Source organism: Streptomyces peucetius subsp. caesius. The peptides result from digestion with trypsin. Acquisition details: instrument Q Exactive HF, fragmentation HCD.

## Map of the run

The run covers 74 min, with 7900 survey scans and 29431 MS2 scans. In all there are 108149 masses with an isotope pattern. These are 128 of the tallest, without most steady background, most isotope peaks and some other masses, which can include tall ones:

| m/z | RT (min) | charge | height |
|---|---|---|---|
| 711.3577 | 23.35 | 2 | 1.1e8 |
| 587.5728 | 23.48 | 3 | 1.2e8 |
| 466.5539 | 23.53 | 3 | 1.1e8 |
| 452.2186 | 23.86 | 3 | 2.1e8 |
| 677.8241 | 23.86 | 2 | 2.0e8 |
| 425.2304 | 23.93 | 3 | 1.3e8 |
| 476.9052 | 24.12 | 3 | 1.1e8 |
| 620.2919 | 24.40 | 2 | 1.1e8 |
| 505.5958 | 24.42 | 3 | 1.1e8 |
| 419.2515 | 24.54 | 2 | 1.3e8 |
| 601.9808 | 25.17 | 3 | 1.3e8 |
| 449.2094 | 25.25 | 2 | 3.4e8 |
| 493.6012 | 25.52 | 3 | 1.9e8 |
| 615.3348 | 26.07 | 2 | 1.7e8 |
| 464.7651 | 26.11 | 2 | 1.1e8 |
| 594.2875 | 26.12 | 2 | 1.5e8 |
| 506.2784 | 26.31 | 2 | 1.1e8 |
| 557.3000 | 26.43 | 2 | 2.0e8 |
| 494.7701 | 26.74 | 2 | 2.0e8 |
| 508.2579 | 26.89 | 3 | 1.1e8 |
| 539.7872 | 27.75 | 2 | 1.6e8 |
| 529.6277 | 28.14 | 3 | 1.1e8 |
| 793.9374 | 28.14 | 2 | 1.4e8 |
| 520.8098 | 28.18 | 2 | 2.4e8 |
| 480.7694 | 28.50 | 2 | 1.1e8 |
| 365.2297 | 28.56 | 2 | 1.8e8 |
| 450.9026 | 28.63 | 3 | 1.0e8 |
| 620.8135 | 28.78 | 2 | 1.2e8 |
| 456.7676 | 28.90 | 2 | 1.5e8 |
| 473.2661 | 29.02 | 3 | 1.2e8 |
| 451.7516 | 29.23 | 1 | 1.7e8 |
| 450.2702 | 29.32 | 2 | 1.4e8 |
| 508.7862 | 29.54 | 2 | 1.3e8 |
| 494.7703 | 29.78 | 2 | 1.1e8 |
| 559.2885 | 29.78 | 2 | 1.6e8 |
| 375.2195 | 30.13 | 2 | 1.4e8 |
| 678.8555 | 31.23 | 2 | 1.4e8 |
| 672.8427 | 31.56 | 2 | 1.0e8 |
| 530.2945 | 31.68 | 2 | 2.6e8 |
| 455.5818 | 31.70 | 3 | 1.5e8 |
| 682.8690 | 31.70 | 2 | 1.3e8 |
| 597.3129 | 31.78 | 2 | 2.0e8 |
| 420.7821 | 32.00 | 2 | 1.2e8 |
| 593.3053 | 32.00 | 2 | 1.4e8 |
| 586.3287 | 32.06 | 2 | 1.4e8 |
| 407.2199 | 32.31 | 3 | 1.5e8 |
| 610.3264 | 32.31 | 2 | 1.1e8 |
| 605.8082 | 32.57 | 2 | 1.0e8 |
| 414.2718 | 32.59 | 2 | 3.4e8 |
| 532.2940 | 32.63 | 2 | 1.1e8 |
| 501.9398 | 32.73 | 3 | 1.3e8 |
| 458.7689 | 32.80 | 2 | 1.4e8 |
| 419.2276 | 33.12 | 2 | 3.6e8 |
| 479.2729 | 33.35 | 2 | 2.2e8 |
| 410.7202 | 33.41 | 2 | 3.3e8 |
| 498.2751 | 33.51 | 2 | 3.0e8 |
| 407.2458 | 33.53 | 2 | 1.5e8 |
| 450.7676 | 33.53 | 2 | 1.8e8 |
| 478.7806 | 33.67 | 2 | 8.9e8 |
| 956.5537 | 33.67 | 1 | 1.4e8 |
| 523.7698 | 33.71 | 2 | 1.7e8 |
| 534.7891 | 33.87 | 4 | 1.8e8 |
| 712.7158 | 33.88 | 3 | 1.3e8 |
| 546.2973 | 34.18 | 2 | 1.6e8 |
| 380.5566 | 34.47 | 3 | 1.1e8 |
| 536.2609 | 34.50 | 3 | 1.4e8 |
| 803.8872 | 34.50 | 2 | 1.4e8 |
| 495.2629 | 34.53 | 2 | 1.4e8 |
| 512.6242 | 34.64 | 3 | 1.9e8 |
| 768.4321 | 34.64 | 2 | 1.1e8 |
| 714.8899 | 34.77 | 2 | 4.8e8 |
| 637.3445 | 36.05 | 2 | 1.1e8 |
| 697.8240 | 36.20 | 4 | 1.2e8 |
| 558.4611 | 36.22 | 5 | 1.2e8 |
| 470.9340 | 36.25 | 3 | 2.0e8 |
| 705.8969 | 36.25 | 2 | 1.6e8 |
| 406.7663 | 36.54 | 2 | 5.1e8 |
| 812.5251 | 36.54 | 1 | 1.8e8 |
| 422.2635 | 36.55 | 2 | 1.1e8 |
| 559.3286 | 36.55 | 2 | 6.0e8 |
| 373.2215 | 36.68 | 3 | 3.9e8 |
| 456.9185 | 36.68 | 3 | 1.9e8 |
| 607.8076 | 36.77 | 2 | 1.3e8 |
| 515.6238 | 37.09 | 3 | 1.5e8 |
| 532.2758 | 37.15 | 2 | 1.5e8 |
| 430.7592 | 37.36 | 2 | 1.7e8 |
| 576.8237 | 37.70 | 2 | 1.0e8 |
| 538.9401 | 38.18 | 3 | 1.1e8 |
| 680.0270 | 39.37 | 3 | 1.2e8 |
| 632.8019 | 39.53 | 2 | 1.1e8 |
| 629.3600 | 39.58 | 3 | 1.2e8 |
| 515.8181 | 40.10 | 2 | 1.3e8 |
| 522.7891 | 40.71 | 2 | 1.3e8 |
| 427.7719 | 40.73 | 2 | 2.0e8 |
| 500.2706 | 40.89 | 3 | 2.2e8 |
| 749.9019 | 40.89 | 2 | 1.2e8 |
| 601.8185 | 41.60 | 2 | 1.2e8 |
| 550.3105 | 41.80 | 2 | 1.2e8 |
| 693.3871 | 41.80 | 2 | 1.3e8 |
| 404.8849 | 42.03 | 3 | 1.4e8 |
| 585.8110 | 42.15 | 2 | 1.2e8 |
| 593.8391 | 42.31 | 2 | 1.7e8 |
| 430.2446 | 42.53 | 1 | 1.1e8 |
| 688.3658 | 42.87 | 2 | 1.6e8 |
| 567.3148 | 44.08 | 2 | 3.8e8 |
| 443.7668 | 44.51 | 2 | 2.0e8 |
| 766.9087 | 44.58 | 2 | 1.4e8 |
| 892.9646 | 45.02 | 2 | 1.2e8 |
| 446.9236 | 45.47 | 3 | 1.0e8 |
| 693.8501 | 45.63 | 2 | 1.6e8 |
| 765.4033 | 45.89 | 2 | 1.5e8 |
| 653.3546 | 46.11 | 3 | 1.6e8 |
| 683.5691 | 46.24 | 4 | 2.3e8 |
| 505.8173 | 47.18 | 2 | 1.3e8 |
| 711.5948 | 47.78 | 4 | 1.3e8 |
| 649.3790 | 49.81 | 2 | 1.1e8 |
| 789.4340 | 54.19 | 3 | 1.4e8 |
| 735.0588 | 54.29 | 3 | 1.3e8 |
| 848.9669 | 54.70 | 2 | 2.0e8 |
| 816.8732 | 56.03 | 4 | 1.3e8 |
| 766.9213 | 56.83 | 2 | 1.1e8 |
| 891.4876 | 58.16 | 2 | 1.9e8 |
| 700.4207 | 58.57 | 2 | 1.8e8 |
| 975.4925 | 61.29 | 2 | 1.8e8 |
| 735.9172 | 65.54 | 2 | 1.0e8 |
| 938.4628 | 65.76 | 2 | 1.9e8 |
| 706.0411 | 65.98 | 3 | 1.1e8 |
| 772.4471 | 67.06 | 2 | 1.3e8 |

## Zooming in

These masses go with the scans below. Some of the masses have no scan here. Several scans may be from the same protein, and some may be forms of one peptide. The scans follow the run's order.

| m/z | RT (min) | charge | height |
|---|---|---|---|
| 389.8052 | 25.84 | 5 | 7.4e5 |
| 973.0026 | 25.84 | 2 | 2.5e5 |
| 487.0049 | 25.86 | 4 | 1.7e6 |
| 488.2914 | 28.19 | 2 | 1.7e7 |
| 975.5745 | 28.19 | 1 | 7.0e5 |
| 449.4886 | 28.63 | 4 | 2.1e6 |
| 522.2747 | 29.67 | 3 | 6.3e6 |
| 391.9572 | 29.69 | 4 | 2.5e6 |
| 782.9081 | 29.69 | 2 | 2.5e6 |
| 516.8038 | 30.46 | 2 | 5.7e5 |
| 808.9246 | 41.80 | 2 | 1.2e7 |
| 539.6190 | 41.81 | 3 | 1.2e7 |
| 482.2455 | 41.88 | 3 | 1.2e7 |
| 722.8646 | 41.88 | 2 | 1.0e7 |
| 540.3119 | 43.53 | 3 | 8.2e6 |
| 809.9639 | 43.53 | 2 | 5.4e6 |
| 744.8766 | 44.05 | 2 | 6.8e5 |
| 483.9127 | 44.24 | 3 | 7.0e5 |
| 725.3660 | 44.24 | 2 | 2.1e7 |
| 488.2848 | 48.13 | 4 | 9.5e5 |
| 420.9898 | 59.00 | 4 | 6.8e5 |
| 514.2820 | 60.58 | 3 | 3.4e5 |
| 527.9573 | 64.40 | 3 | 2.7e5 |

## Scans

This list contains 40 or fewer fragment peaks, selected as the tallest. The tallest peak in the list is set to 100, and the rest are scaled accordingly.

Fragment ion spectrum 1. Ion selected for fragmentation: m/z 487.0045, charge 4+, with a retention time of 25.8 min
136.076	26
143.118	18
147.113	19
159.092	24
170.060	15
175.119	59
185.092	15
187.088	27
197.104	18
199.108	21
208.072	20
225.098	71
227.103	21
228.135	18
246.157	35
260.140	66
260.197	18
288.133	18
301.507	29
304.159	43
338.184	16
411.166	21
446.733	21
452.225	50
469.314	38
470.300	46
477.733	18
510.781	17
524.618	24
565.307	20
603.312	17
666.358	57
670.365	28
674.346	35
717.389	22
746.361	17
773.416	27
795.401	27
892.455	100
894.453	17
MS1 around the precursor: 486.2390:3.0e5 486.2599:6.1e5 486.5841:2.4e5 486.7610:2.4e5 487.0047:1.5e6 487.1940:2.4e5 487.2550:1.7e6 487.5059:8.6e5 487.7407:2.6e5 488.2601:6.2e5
Proposed peptide: TWSHGEVKKPETINYR
Certainty: 99%
Source protein: DNA-directed RNA polymerase subunit beta' (rpoC, A0ABY6I9X6)
Labelled peaks:
136.08 → Y immonium
159.09 → W immonium
175.12 → y1
197.10 → internal SH-CO
199.11 → internal PE-CO
225.10 → internal SH
227.10 → internal PE
228.14 → internal IN
260.14 → a2
288.13 → b2
338.18 → y2
411.17 → internal SHGE
446.73 → y7²⁺
452.23 → y3
510.78 → y8²⁺
565.31 → y4
666.36 → y5
717.39 → y12²⁺
795.40 → y6
892.46 → y7

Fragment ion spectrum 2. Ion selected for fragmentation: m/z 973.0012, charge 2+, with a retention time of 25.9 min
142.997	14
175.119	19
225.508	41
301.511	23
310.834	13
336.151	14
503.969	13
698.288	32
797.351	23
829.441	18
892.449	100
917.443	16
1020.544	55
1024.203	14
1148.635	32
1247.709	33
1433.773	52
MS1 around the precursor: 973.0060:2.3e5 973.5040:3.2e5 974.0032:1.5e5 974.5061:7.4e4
Proposed peptide: TWSHGEVKKPETINYR
Certainty: 90%
Source protein: DNA-directed RNA polymerase subunit beta' (rpoC, A0ABY6I9X6)
Labelled peaks:
175.12 → y1
698.29 → b6
797.35 → b7
829.44 → y14²⁺
892.45 → y7
1020.54 → y8
1148.64 → y9
1247.71 → y10
1433.77 → y12

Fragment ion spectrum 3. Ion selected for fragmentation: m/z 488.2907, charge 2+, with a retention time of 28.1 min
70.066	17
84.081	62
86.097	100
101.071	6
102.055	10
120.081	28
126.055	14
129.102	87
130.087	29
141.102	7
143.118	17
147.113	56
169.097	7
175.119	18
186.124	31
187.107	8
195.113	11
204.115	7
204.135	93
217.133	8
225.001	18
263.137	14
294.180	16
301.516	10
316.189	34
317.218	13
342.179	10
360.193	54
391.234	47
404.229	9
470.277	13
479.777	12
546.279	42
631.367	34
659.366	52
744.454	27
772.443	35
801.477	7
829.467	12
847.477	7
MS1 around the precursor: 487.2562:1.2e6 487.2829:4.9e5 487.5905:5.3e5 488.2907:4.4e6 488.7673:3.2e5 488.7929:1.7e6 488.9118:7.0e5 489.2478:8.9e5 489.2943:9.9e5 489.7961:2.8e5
Proposed peptide: FRQNLLGK
Certainty: 95%
Source protein: DNA-directed RNA polymerase subunit beta' (rpoC, A0ABY6I9X6)
Labelled peaks:
84.08 → K-NH3 immonium
86.10 → L/I immonium
101.07 → Q immonium
120.08 → F immonium
129.10 → y1-H2O
130.09 → y1-NH3
147.11 → y1
186.12 → y2-H2O
187.11 → y2-NH3
204.14 → y2
317.22 → y3
479.78 → precursor-NH3²⁺
546.28 → b4
631.37 → a5
659.37 → b5
744.45 → a6
772.44 → b6
801.48 → a7
829.47 → b7

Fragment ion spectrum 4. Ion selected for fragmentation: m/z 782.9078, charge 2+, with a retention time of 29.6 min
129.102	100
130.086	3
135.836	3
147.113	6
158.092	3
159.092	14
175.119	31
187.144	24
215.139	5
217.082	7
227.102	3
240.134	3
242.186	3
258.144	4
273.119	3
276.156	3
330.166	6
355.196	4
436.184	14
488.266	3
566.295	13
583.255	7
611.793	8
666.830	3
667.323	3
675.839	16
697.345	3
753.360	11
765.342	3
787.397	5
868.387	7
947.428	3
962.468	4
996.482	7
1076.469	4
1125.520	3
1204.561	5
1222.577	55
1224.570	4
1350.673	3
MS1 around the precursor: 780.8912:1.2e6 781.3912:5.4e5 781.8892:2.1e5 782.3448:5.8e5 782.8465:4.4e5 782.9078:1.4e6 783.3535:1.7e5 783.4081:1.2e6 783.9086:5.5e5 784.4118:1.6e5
Proposed peptide: TLKPEKDGLFC[Carbamidomethyl]EK
Certainty: 99%
Source protein: DNA-directed RNA polymerase subunit beta' (rpoC, A0ABY6I9X6)
Labelled peaks:
129.10 → y1-H2O
130.09 → y1-NH3
147.11 → y1
187.14 → a2
215.14 → b2
227.10 → internal PE
242.19 → internal LK
258.14 → y2-H2O
276.16 → y2
355.20 → internal KPE
436.18 → y3
583.26 → y4
611.79 → y10²⁺
666.83 → y11-H2O²⁺
667.32 → y11-NH3²⁺
675.84 → y11²⁺
753.36 → y6
868.39 → y7
996.48 → y8
1125.52 → y9
1204.56 → y10-H2O
1222.58 → y10
1350.67 → y11

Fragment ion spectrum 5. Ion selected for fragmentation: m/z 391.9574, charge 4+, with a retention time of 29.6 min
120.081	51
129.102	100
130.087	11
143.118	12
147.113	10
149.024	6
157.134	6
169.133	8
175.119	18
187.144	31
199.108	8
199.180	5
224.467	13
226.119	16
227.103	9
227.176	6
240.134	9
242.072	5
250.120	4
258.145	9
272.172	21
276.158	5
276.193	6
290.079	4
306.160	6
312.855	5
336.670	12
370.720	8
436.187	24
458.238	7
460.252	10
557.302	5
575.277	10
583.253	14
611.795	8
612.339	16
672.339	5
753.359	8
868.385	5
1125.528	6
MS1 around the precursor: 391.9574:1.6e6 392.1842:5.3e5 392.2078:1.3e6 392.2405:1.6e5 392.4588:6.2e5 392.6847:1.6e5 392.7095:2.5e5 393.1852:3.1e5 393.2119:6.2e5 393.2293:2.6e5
The same neutral mass as scan 4, at another charge and at about the same time. The peaks in common include scan 4's y1, y2, y3, y4, y6, y7, y9 and y10²⁺.
Proposed peptide: TLKPEKDGLFC[Carbamidomethyl]EK
Certainty: 99%
Source protein: DNA-directed RNA polymerase subunit beta' (rpoC, A0ABY6I9X6)
Labelled peaks:
120.08 → F immonium
129.10 → y1-H2O
130.09 → y1-NH3
147.11 → y1
187.14 → a2
258.15 → y2-H2O
276.16 → y2
436.19 → y3
583.25 → y4
611.80 → y10²⁺
753.36 → y6
868.39 → y7
1125.53 → y9

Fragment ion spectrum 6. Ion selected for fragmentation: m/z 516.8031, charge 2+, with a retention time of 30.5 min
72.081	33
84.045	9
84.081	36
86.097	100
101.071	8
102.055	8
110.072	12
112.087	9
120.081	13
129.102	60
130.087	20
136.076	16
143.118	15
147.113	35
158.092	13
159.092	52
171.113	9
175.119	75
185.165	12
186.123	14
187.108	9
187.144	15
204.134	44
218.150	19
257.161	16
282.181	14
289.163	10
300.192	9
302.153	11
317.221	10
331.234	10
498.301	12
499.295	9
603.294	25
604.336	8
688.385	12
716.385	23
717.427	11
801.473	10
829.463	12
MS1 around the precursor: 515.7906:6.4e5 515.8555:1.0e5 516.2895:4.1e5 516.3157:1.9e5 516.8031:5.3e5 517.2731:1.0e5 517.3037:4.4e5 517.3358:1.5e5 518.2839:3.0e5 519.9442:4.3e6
Relative to scan 3, the neutral mass is about 57.02 Da heavier. The peaks in common include scan 3's y1, y2 and y3. Shifted by that mass: that scan's b4 to 603.29, b5 to 716.39, b6 to 829.46.
Proposed peptide: [Carbamidomethyl]-FRQNLLGK
Certainty: 70%
Source protein: DNA-directed RNA polymerase subunit beta' (rpoC, A0ABY6I9X6), if the peptide is right
Labelled peaks:
84.05 → Q-NH3 immonium
84.08 → K-NH3 immonium
86.10 → L/I immonium
101.07 → Q immonium
112.09 → R-NH3 immonium
120.08 → F immonium
129.10 → y1-H2O
130.09 → y1-NH3
147.11 → y1
186.12 → y2-H2O
187.11 → y2-NH3
204.13 → y2
300.19 → y3-NH3
302.15 → b4²⁺
317.22 → y3
603.29 → b4
688.39 → a5
716.39 → b5
801.47 → a6
829.46 → b6

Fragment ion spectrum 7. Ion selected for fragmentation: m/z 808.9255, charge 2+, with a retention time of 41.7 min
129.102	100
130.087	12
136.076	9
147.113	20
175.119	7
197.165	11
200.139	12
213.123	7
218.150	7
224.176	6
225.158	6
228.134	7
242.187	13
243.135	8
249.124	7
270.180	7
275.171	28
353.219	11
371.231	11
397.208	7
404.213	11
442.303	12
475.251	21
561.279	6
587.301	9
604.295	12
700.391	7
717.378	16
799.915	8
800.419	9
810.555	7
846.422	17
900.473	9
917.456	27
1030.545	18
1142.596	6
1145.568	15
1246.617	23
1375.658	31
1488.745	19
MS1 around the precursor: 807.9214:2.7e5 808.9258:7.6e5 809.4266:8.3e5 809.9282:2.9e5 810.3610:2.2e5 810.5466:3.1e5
Proposed peptide: KLETDLAELEAEGAK
Certainty: 99%
Source protein: DNA-directed RNA polymerase subunit beta' (rpoC, A0ABY6I9X6)
Labelled peaks:
129.10 → y1-H2O
130.09 → y1-NH3
147.11 → y1
200.14 → y2-H2O
218.15 → y2
224.18 → b2-H2O
225.16 → b2-NH3
242.19 → b2
243.14 → internal LE
275.17 → y3
353.22 → b3-H2O
371.23 → b3
404.21 → y4
475.25 → y5
587.30 → b5
604.30 → y6
700.39 → b6
717.38 → y7
799.92 → precursor-H2O²⁺
800.42 → precursor-H2O²⁺ 13C
846.42 → y8
900.47 → b8
917.46 → y9
1030.55 → y10
1142.60 → b10
1145.57 → y11
1246.62 → y12
1375.66 → y13
1488.75 → y14

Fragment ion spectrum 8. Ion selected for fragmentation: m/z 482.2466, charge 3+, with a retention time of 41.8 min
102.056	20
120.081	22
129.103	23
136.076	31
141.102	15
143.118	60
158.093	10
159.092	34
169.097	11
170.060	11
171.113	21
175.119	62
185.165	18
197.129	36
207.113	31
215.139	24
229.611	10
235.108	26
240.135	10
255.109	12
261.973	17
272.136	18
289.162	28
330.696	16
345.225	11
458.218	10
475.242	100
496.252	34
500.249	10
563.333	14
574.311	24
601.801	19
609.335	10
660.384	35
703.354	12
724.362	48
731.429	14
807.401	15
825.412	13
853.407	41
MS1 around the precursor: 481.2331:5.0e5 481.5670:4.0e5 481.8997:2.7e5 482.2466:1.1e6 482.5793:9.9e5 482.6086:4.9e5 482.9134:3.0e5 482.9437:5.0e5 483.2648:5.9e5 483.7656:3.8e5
Proposed peptide: EIDRLDEVWNR
Certainty: 99%
Source protein: DNA-directed RNA polymerase subunit beta' (rpoC, A0ABY6I9X6)
Labelled peaks:
102.06 → a1
158.09 → y1-NH3
159.09 → W immonium
175.12 → y1
215.14 → a2
229.61 → y3-NH3²⁺
272.14 → y2-NH3
289.16 → y2
458.22 → y3-NH3
475.24 → y3
496.25 → b4-H2O
500.25 → internal DRLD
574.31 → y4
601.80 → y9²⁺
609.34 → b5-H2O
703.35 → y5
724.36 → b6-H2O
853.41 → b7-H2O

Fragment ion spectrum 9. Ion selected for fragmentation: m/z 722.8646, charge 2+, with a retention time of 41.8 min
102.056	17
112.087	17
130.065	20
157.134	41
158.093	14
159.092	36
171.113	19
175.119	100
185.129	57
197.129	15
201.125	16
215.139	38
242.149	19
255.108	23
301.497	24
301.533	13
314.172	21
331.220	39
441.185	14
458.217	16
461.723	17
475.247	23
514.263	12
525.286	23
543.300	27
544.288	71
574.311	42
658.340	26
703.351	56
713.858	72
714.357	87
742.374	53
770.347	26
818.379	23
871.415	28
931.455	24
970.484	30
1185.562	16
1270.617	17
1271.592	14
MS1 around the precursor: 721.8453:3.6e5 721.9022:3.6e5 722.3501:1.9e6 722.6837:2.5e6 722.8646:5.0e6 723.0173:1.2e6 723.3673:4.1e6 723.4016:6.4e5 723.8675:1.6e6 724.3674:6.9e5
Same neutral mass as scan 8, at another charge and at about the same time. Recurring here: scan 8's y1, y3, y4 and y5.
Proposed peptide: EIDRLDEVWNR
Certainty: 99%
Source protein: DNA-directed RNA polymerase subunit beta' (rpoC, A0ABY6I9X6)
Labelled peaks:
102.06 → a1
112.09 → R-NH3 immonium
158.09 → y1-NH3
159.09 → W immonium
175.12 → y1
215.14 → a2
314.17 → b5²⁺
458.22 → y3-NH3
475.25 → y3
514.26 → b4
544.29 → y8²⁺
574.31 → y4
658.34 → y10²⁺
703.35 → y5
713.86 → precursor-H2O²⁺
714.36 → precursor-NH3²⁺
742.37 → b6
818.38 → y6
871.42 → b7
931.46 → y7
970.48 → b8
1185.56 → y9-NH3
1270.62 → b10

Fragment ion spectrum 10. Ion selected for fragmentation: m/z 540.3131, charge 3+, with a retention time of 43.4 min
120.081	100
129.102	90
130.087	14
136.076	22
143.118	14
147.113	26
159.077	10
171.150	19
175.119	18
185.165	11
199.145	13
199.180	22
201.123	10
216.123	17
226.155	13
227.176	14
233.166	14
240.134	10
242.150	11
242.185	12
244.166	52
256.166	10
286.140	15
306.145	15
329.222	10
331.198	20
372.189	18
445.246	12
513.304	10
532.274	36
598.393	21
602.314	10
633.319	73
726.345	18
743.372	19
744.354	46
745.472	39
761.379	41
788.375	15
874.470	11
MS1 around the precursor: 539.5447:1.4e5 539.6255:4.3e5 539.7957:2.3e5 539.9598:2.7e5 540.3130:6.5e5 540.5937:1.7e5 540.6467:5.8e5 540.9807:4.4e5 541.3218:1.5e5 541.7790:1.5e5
Proposed peptide: LKVVSAFLQTSNSPK
Certainty: 99%
Source protein: DNA-directed RNA polymerase subunit beta' (rpoC, A0ABY6I9X6)
Labelled peaks:
120.08 → F immonium
129.10 → y1-H2O
130.09 → y1-NH3
147.11 → y1
159.08 → internal SA
171.15 → internal VV-CO
199.15 → internal VV
226.16 → y2-H2O
242.15 → internal LQ
242.19 → b2
244.17 → y2
306.15 → internal SAF
331.20 → y3
372.19 → y7-H2O²⁺
445.25 → y4
532.27 → y5
598.39 → b6
633.32 → y6
743.37 → y7-H2O
744.35 → y7-NH3
761.38 → y7
874.47 → y8

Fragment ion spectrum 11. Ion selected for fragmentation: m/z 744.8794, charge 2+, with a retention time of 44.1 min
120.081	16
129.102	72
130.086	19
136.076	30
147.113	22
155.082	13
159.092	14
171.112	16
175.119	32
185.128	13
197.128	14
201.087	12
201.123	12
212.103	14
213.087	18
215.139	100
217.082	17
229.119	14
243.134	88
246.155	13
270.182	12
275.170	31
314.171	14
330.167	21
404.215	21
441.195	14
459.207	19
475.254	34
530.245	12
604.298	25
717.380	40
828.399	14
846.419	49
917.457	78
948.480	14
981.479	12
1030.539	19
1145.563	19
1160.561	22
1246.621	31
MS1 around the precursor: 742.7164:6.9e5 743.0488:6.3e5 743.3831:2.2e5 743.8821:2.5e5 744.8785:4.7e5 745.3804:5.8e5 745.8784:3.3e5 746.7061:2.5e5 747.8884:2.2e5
Against scan 7, this peptide measures about 128.09 Da lighter. Shared peaks include that scan's y5, y6, y7, y8, y9, y10, y11 and y12. Moved by the same mass: that scan's b3 to 243.13 (b2 here), b5 to 459.21 (b4 here).
Proposed peptide: LETDLAELEAEGAK
Certainty: 99%
Source protein: DNA-directed RNA polymerase subunit beta' (rpoC, A0ABY6I9X6)
Labelled peaks:
129.10 → y1-H2O
130.09 → y1-NH3
147.11 → y1
185.13 → internal LA
201.09 → internal AE
201.12 → y2-NH3
215.14 → a2
217.08 → internal TD
229.12 → internal DL
243.13 → b2
275.17 → y3
314.17 → internal LAE
330.17 → internal TDL
404.22 → y4
441.20 → b4-H2O
459.21 → b4
475.25 → y5
604.30 → y6
717.38 → y7
828.40 → y8-H2O
846.42 → y8
917.46 → y9
1030.54 → y10
1145.56 → y11
1246.62 → y12

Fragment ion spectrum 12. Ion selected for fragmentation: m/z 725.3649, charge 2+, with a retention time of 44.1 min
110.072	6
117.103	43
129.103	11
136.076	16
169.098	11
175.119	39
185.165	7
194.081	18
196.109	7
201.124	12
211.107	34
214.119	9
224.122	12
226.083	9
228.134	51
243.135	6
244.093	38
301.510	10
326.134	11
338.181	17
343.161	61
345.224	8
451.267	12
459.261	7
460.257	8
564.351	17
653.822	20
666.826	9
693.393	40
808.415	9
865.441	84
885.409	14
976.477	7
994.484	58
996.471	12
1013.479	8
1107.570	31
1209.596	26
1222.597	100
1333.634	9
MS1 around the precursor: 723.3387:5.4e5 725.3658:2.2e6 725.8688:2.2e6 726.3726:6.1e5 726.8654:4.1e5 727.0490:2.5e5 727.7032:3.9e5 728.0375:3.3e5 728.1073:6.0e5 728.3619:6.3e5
Proposed peptide: VQDLEGDELLYR
Certainty: 99%
Source protein: DNA-directed RNA polymerase subunit beta' (rpoC, A0ABY6I9X6)
Labelled peaks:
136.08 → Y immonium
175.12 → y1
211.11 → b2-NH3
228.13 → b2
243.14 → internal LE
244.09 → internal QD
326.13 → b3-NH3
338.18 → y2
343.16 → b3
451.27 → y3
564.35 → y4
666.83 → y11-H2O²⁺
693.39 → y5
808.42 → y6
865.44 → y7
976.48 → y8-H2O
994.48 → y8
1107.57 → y9
1222.60 → y10
1333.63 → y11-NH3

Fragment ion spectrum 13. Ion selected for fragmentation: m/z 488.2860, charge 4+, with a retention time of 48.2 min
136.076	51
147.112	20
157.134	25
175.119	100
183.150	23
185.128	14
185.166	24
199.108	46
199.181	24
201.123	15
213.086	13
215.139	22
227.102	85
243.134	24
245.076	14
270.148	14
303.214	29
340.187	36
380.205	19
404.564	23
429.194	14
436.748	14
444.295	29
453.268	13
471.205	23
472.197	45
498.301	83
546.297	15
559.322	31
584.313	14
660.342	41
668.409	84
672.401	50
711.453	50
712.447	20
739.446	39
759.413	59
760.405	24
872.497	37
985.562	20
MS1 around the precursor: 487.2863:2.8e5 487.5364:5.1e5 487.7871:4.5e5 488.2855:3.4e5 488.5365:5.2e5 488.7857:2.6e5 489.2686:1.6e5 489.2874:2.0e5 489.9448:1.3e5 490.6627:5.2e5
Proposed peptide: RLLDLGAPEIIVNNEKR
Certainty: 99%
Source protein: DNA-directed RNA polymerase subunit beta' (rpoC, A0ABY6I9X6)
Labelled peaks:
175.12 → y1
199.11 → internal PE-CO
215.14 → internal EI-CO
227.10 → internal PE
243.13 → internal EI
303.21 → y2
340.19 → internal PEI
380.21 → y6²⁺
404.56 → y10³⁺
436.75 → y7²⁺
453.27 → internal PEII
498.30 → b4
546.30 → y4
660.34 → y5
668.41 → b6
711.45 → a7
739.45 → b7
759.41 → y6
872.50 → y7
985.56 → y8

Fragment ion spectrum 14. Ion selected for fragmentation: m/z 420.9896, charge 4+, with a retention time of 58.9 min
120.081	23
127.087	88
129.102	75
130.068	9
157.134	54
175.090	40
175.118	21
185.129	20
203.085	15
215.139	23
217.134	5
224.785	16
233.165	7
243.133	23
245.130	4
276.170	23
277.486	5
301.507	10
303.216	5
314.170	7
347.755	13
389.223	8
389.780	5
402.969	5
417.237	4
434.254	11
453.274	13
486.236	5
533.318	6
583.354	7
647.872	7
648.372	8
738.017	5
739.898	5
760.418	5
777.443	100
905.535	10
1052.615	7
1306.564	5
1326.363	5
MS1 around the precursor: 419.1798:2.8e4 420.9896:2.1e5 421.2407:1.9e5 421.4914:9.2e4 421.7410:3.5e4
Proposed peptide: AMALELFKPFVMKR
Certainty: 99%
Source protein: DNA-directed RNA polymerase subunit beta' (rpoC, A0ABY6I9X6)
Labelled peaks:
120.08 → F immonium
175.09 → a2
175.12 → y1
203.09 → b2
303.22 → y2
314.17 → internal ALE
389.22 → y6²⁺
434.25 → y3
453.27 → y7²⁺
533.32 → y4
583.35 → y9²⁺
647.87 → y10²⁺
648.37 → y10²⁺ 13C
760.42 → y6-NH3
777.44 → y6
905.54 → y7
1052.62 → y8

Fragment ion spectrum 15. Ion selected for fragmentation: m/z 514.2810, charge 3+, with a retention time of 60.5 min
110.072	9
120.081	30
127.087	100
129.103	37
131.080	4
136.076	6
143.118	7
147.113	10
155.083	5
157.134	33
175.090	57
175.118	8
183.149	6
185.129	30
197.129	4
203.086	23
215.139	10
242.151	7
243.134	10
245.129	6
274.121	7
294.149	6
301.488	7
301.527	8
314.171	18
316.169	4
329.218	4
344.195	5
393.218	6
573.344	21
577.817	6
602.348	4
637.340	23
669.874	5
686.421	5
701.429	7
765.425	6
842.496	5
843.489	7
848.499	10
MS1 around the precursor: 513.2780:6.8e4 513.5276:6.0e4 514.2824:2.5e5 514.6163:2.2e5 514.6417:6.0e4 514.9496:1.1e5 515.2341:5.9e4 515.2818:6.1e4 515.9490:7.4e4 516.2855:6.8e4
Compared with scan 14, the neutral mass is about 140.11 Da lighter. Recurring here: scan 14's b2. Shifted by that mass, divided by the ion's charge: that scan's y3 to 294.15 (y2 here), y4 to 393.22 (y3 here), y6 to 637.34 (y5 here), y7 to 765.43 (y6 here), y10²⁺ to 577.82 (y9²⁺ here).
Proposed peptide: AMALELFKPFVM[Oxidation]K
Certainty: 99%
Source protein: DNA-directed RNA polymerase subunit beta' (rpoC, A0ABY6I9X6)
Labelled peaks:
120.08 → F immonium
129.10 → y1-H2O
147.11 → y1
175.09 → a2
203.09 → b2
274.12 → b3
294.15 → y2
314.17 → internal ALE
316.17 → internal MAL
329.22 → y3-CH4SO
344.20 → internal PFV
393.22 → y3
577.82 → y9²⁺
637.34 → y5
669.87 → y11²⁺
701.43 → y6-CH4SO
765.43 → y6
848.50 → y7-CH4SO

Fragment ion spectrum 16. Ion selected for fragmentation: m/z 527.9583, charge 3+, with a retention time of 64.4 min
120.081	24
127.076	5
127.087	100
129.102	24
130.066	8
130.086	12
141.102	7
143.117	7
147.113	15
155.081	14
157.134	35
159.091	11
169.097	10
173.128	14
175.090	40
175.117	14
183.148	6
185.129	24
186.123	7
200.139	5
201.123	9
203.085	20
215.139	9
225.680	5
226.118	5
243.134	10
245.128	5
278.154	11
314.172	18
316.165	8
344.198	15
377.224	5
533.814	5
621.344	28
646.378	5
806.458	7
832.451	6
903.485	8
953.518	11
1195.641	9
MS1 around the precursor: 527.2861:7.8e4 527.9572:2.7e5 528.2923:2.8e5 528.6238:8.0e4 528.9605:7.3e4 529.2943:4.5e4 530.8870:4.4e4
Compared with scan 15, this peptide measures about 41.03 Da heavier. The peaks in common include that scan's b2 and y1. Shifted by that mass: that scan's y6 to 806.46.
Proposed peptide: AMALELFK[Carbamidomethyl]PFVMK
Certainty: 90%
Source protein: DNA-directed RNA polymerase subunit beta' (rpoC, A0ABY6I9X6)
Labelled peaks:
120.08 → F immonium
129.10 → y1-H2O
130.09 → y1-NH3
147.11 → y1
175.09 → a2
203.09 → b2
278.15 → y2
314.17 → internal ALE
344.20 → internal PFV
377.22 → y3
533.81 → y8²⁺
621.34 → y5
806.46 → y6
953.52 → y7
1195.64 → y9

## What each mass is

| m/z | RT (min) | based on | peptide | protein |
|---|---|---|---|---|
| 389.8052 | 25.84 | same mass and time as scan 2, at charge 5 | TWSHGEVKKPETINYR | rpoC |
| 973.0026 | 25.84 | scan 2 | TWSHGEVKKPETINYR | rpoC |
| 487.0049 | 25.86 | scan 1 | TWSHGEVKKPETINYR | rpoC |
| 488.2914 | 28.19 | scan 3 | FRQNLLGK | rpoC |
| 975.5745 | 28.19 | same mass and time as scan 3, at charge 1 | FRQNLLGK | rpoC |
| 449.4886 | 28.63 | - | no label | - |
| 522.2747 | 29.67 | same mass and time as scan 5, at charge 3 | TLKPEKDGLFC[Carbamidomethyl]EK | rpoC |
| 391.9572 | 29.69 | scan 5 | TLKPEKDGLFC[Carbamidomethyl]EK | rpoC |
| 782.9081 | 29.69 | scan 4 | TLKPEKDGLFC[Carbamidomethyl]EK | rpoC |
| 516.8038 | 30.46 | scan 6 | [Carbamidomethyl]-FRQNLLGK (uncertain) | rpoC, if the peptide is right |
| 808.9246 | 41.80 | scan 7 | KLETDLAELEAEGAK | rpoC |
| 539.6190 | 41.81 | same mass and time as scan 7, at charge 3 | KLETDLAELEAEGAK | rpoC |
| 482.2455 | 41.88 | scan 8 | EIDRLDEVWNR | rpoC |
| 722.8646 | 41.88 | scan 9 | EIDRLDEVWNR | rpoC |
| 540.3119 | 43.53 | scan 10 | LKVVSAFLQTSNSPK | rpoC |
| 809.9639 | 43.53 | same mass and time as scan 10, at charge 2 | LKVVSAFLQTSNSPK | rpoC |
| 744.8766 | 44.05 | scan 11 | LETDLAELEAEGAK | rpoC |
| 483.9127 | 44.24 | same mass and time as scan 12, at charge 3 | VQDLEGDELLYR | rpoC |
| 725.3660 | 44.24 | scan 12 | VQDLEGDELLYR | rpoC |
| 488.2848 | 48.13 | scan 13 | RLLDLGAPEIIVNNEKR | rpoC |
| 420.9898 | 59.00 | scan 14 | AMALELFKPFVMKR | rpoC |
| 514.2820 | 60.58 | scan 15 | AMALELFKPFVM[Oxidation]K | rpoC |
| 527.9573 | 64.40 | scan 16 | AMALELFK[Carbamidomethyl]PFVMK | rpoC |

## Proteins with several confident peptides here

- Scans 1, 2, 3, 4, 5, 7, 8, 9, 10, 11, 12, 13, 14, 15 and 16: 11 peptides of DNA-directed RNA polymerase subunit beta' (rpoC, A0ABY6I9X6). These scans cover residues 22-50, 176-190, 215-225, 231-242, 296-310, 356-372, 413-420 and 446-459 of its 1299 residues. Scan 6 may belong here too.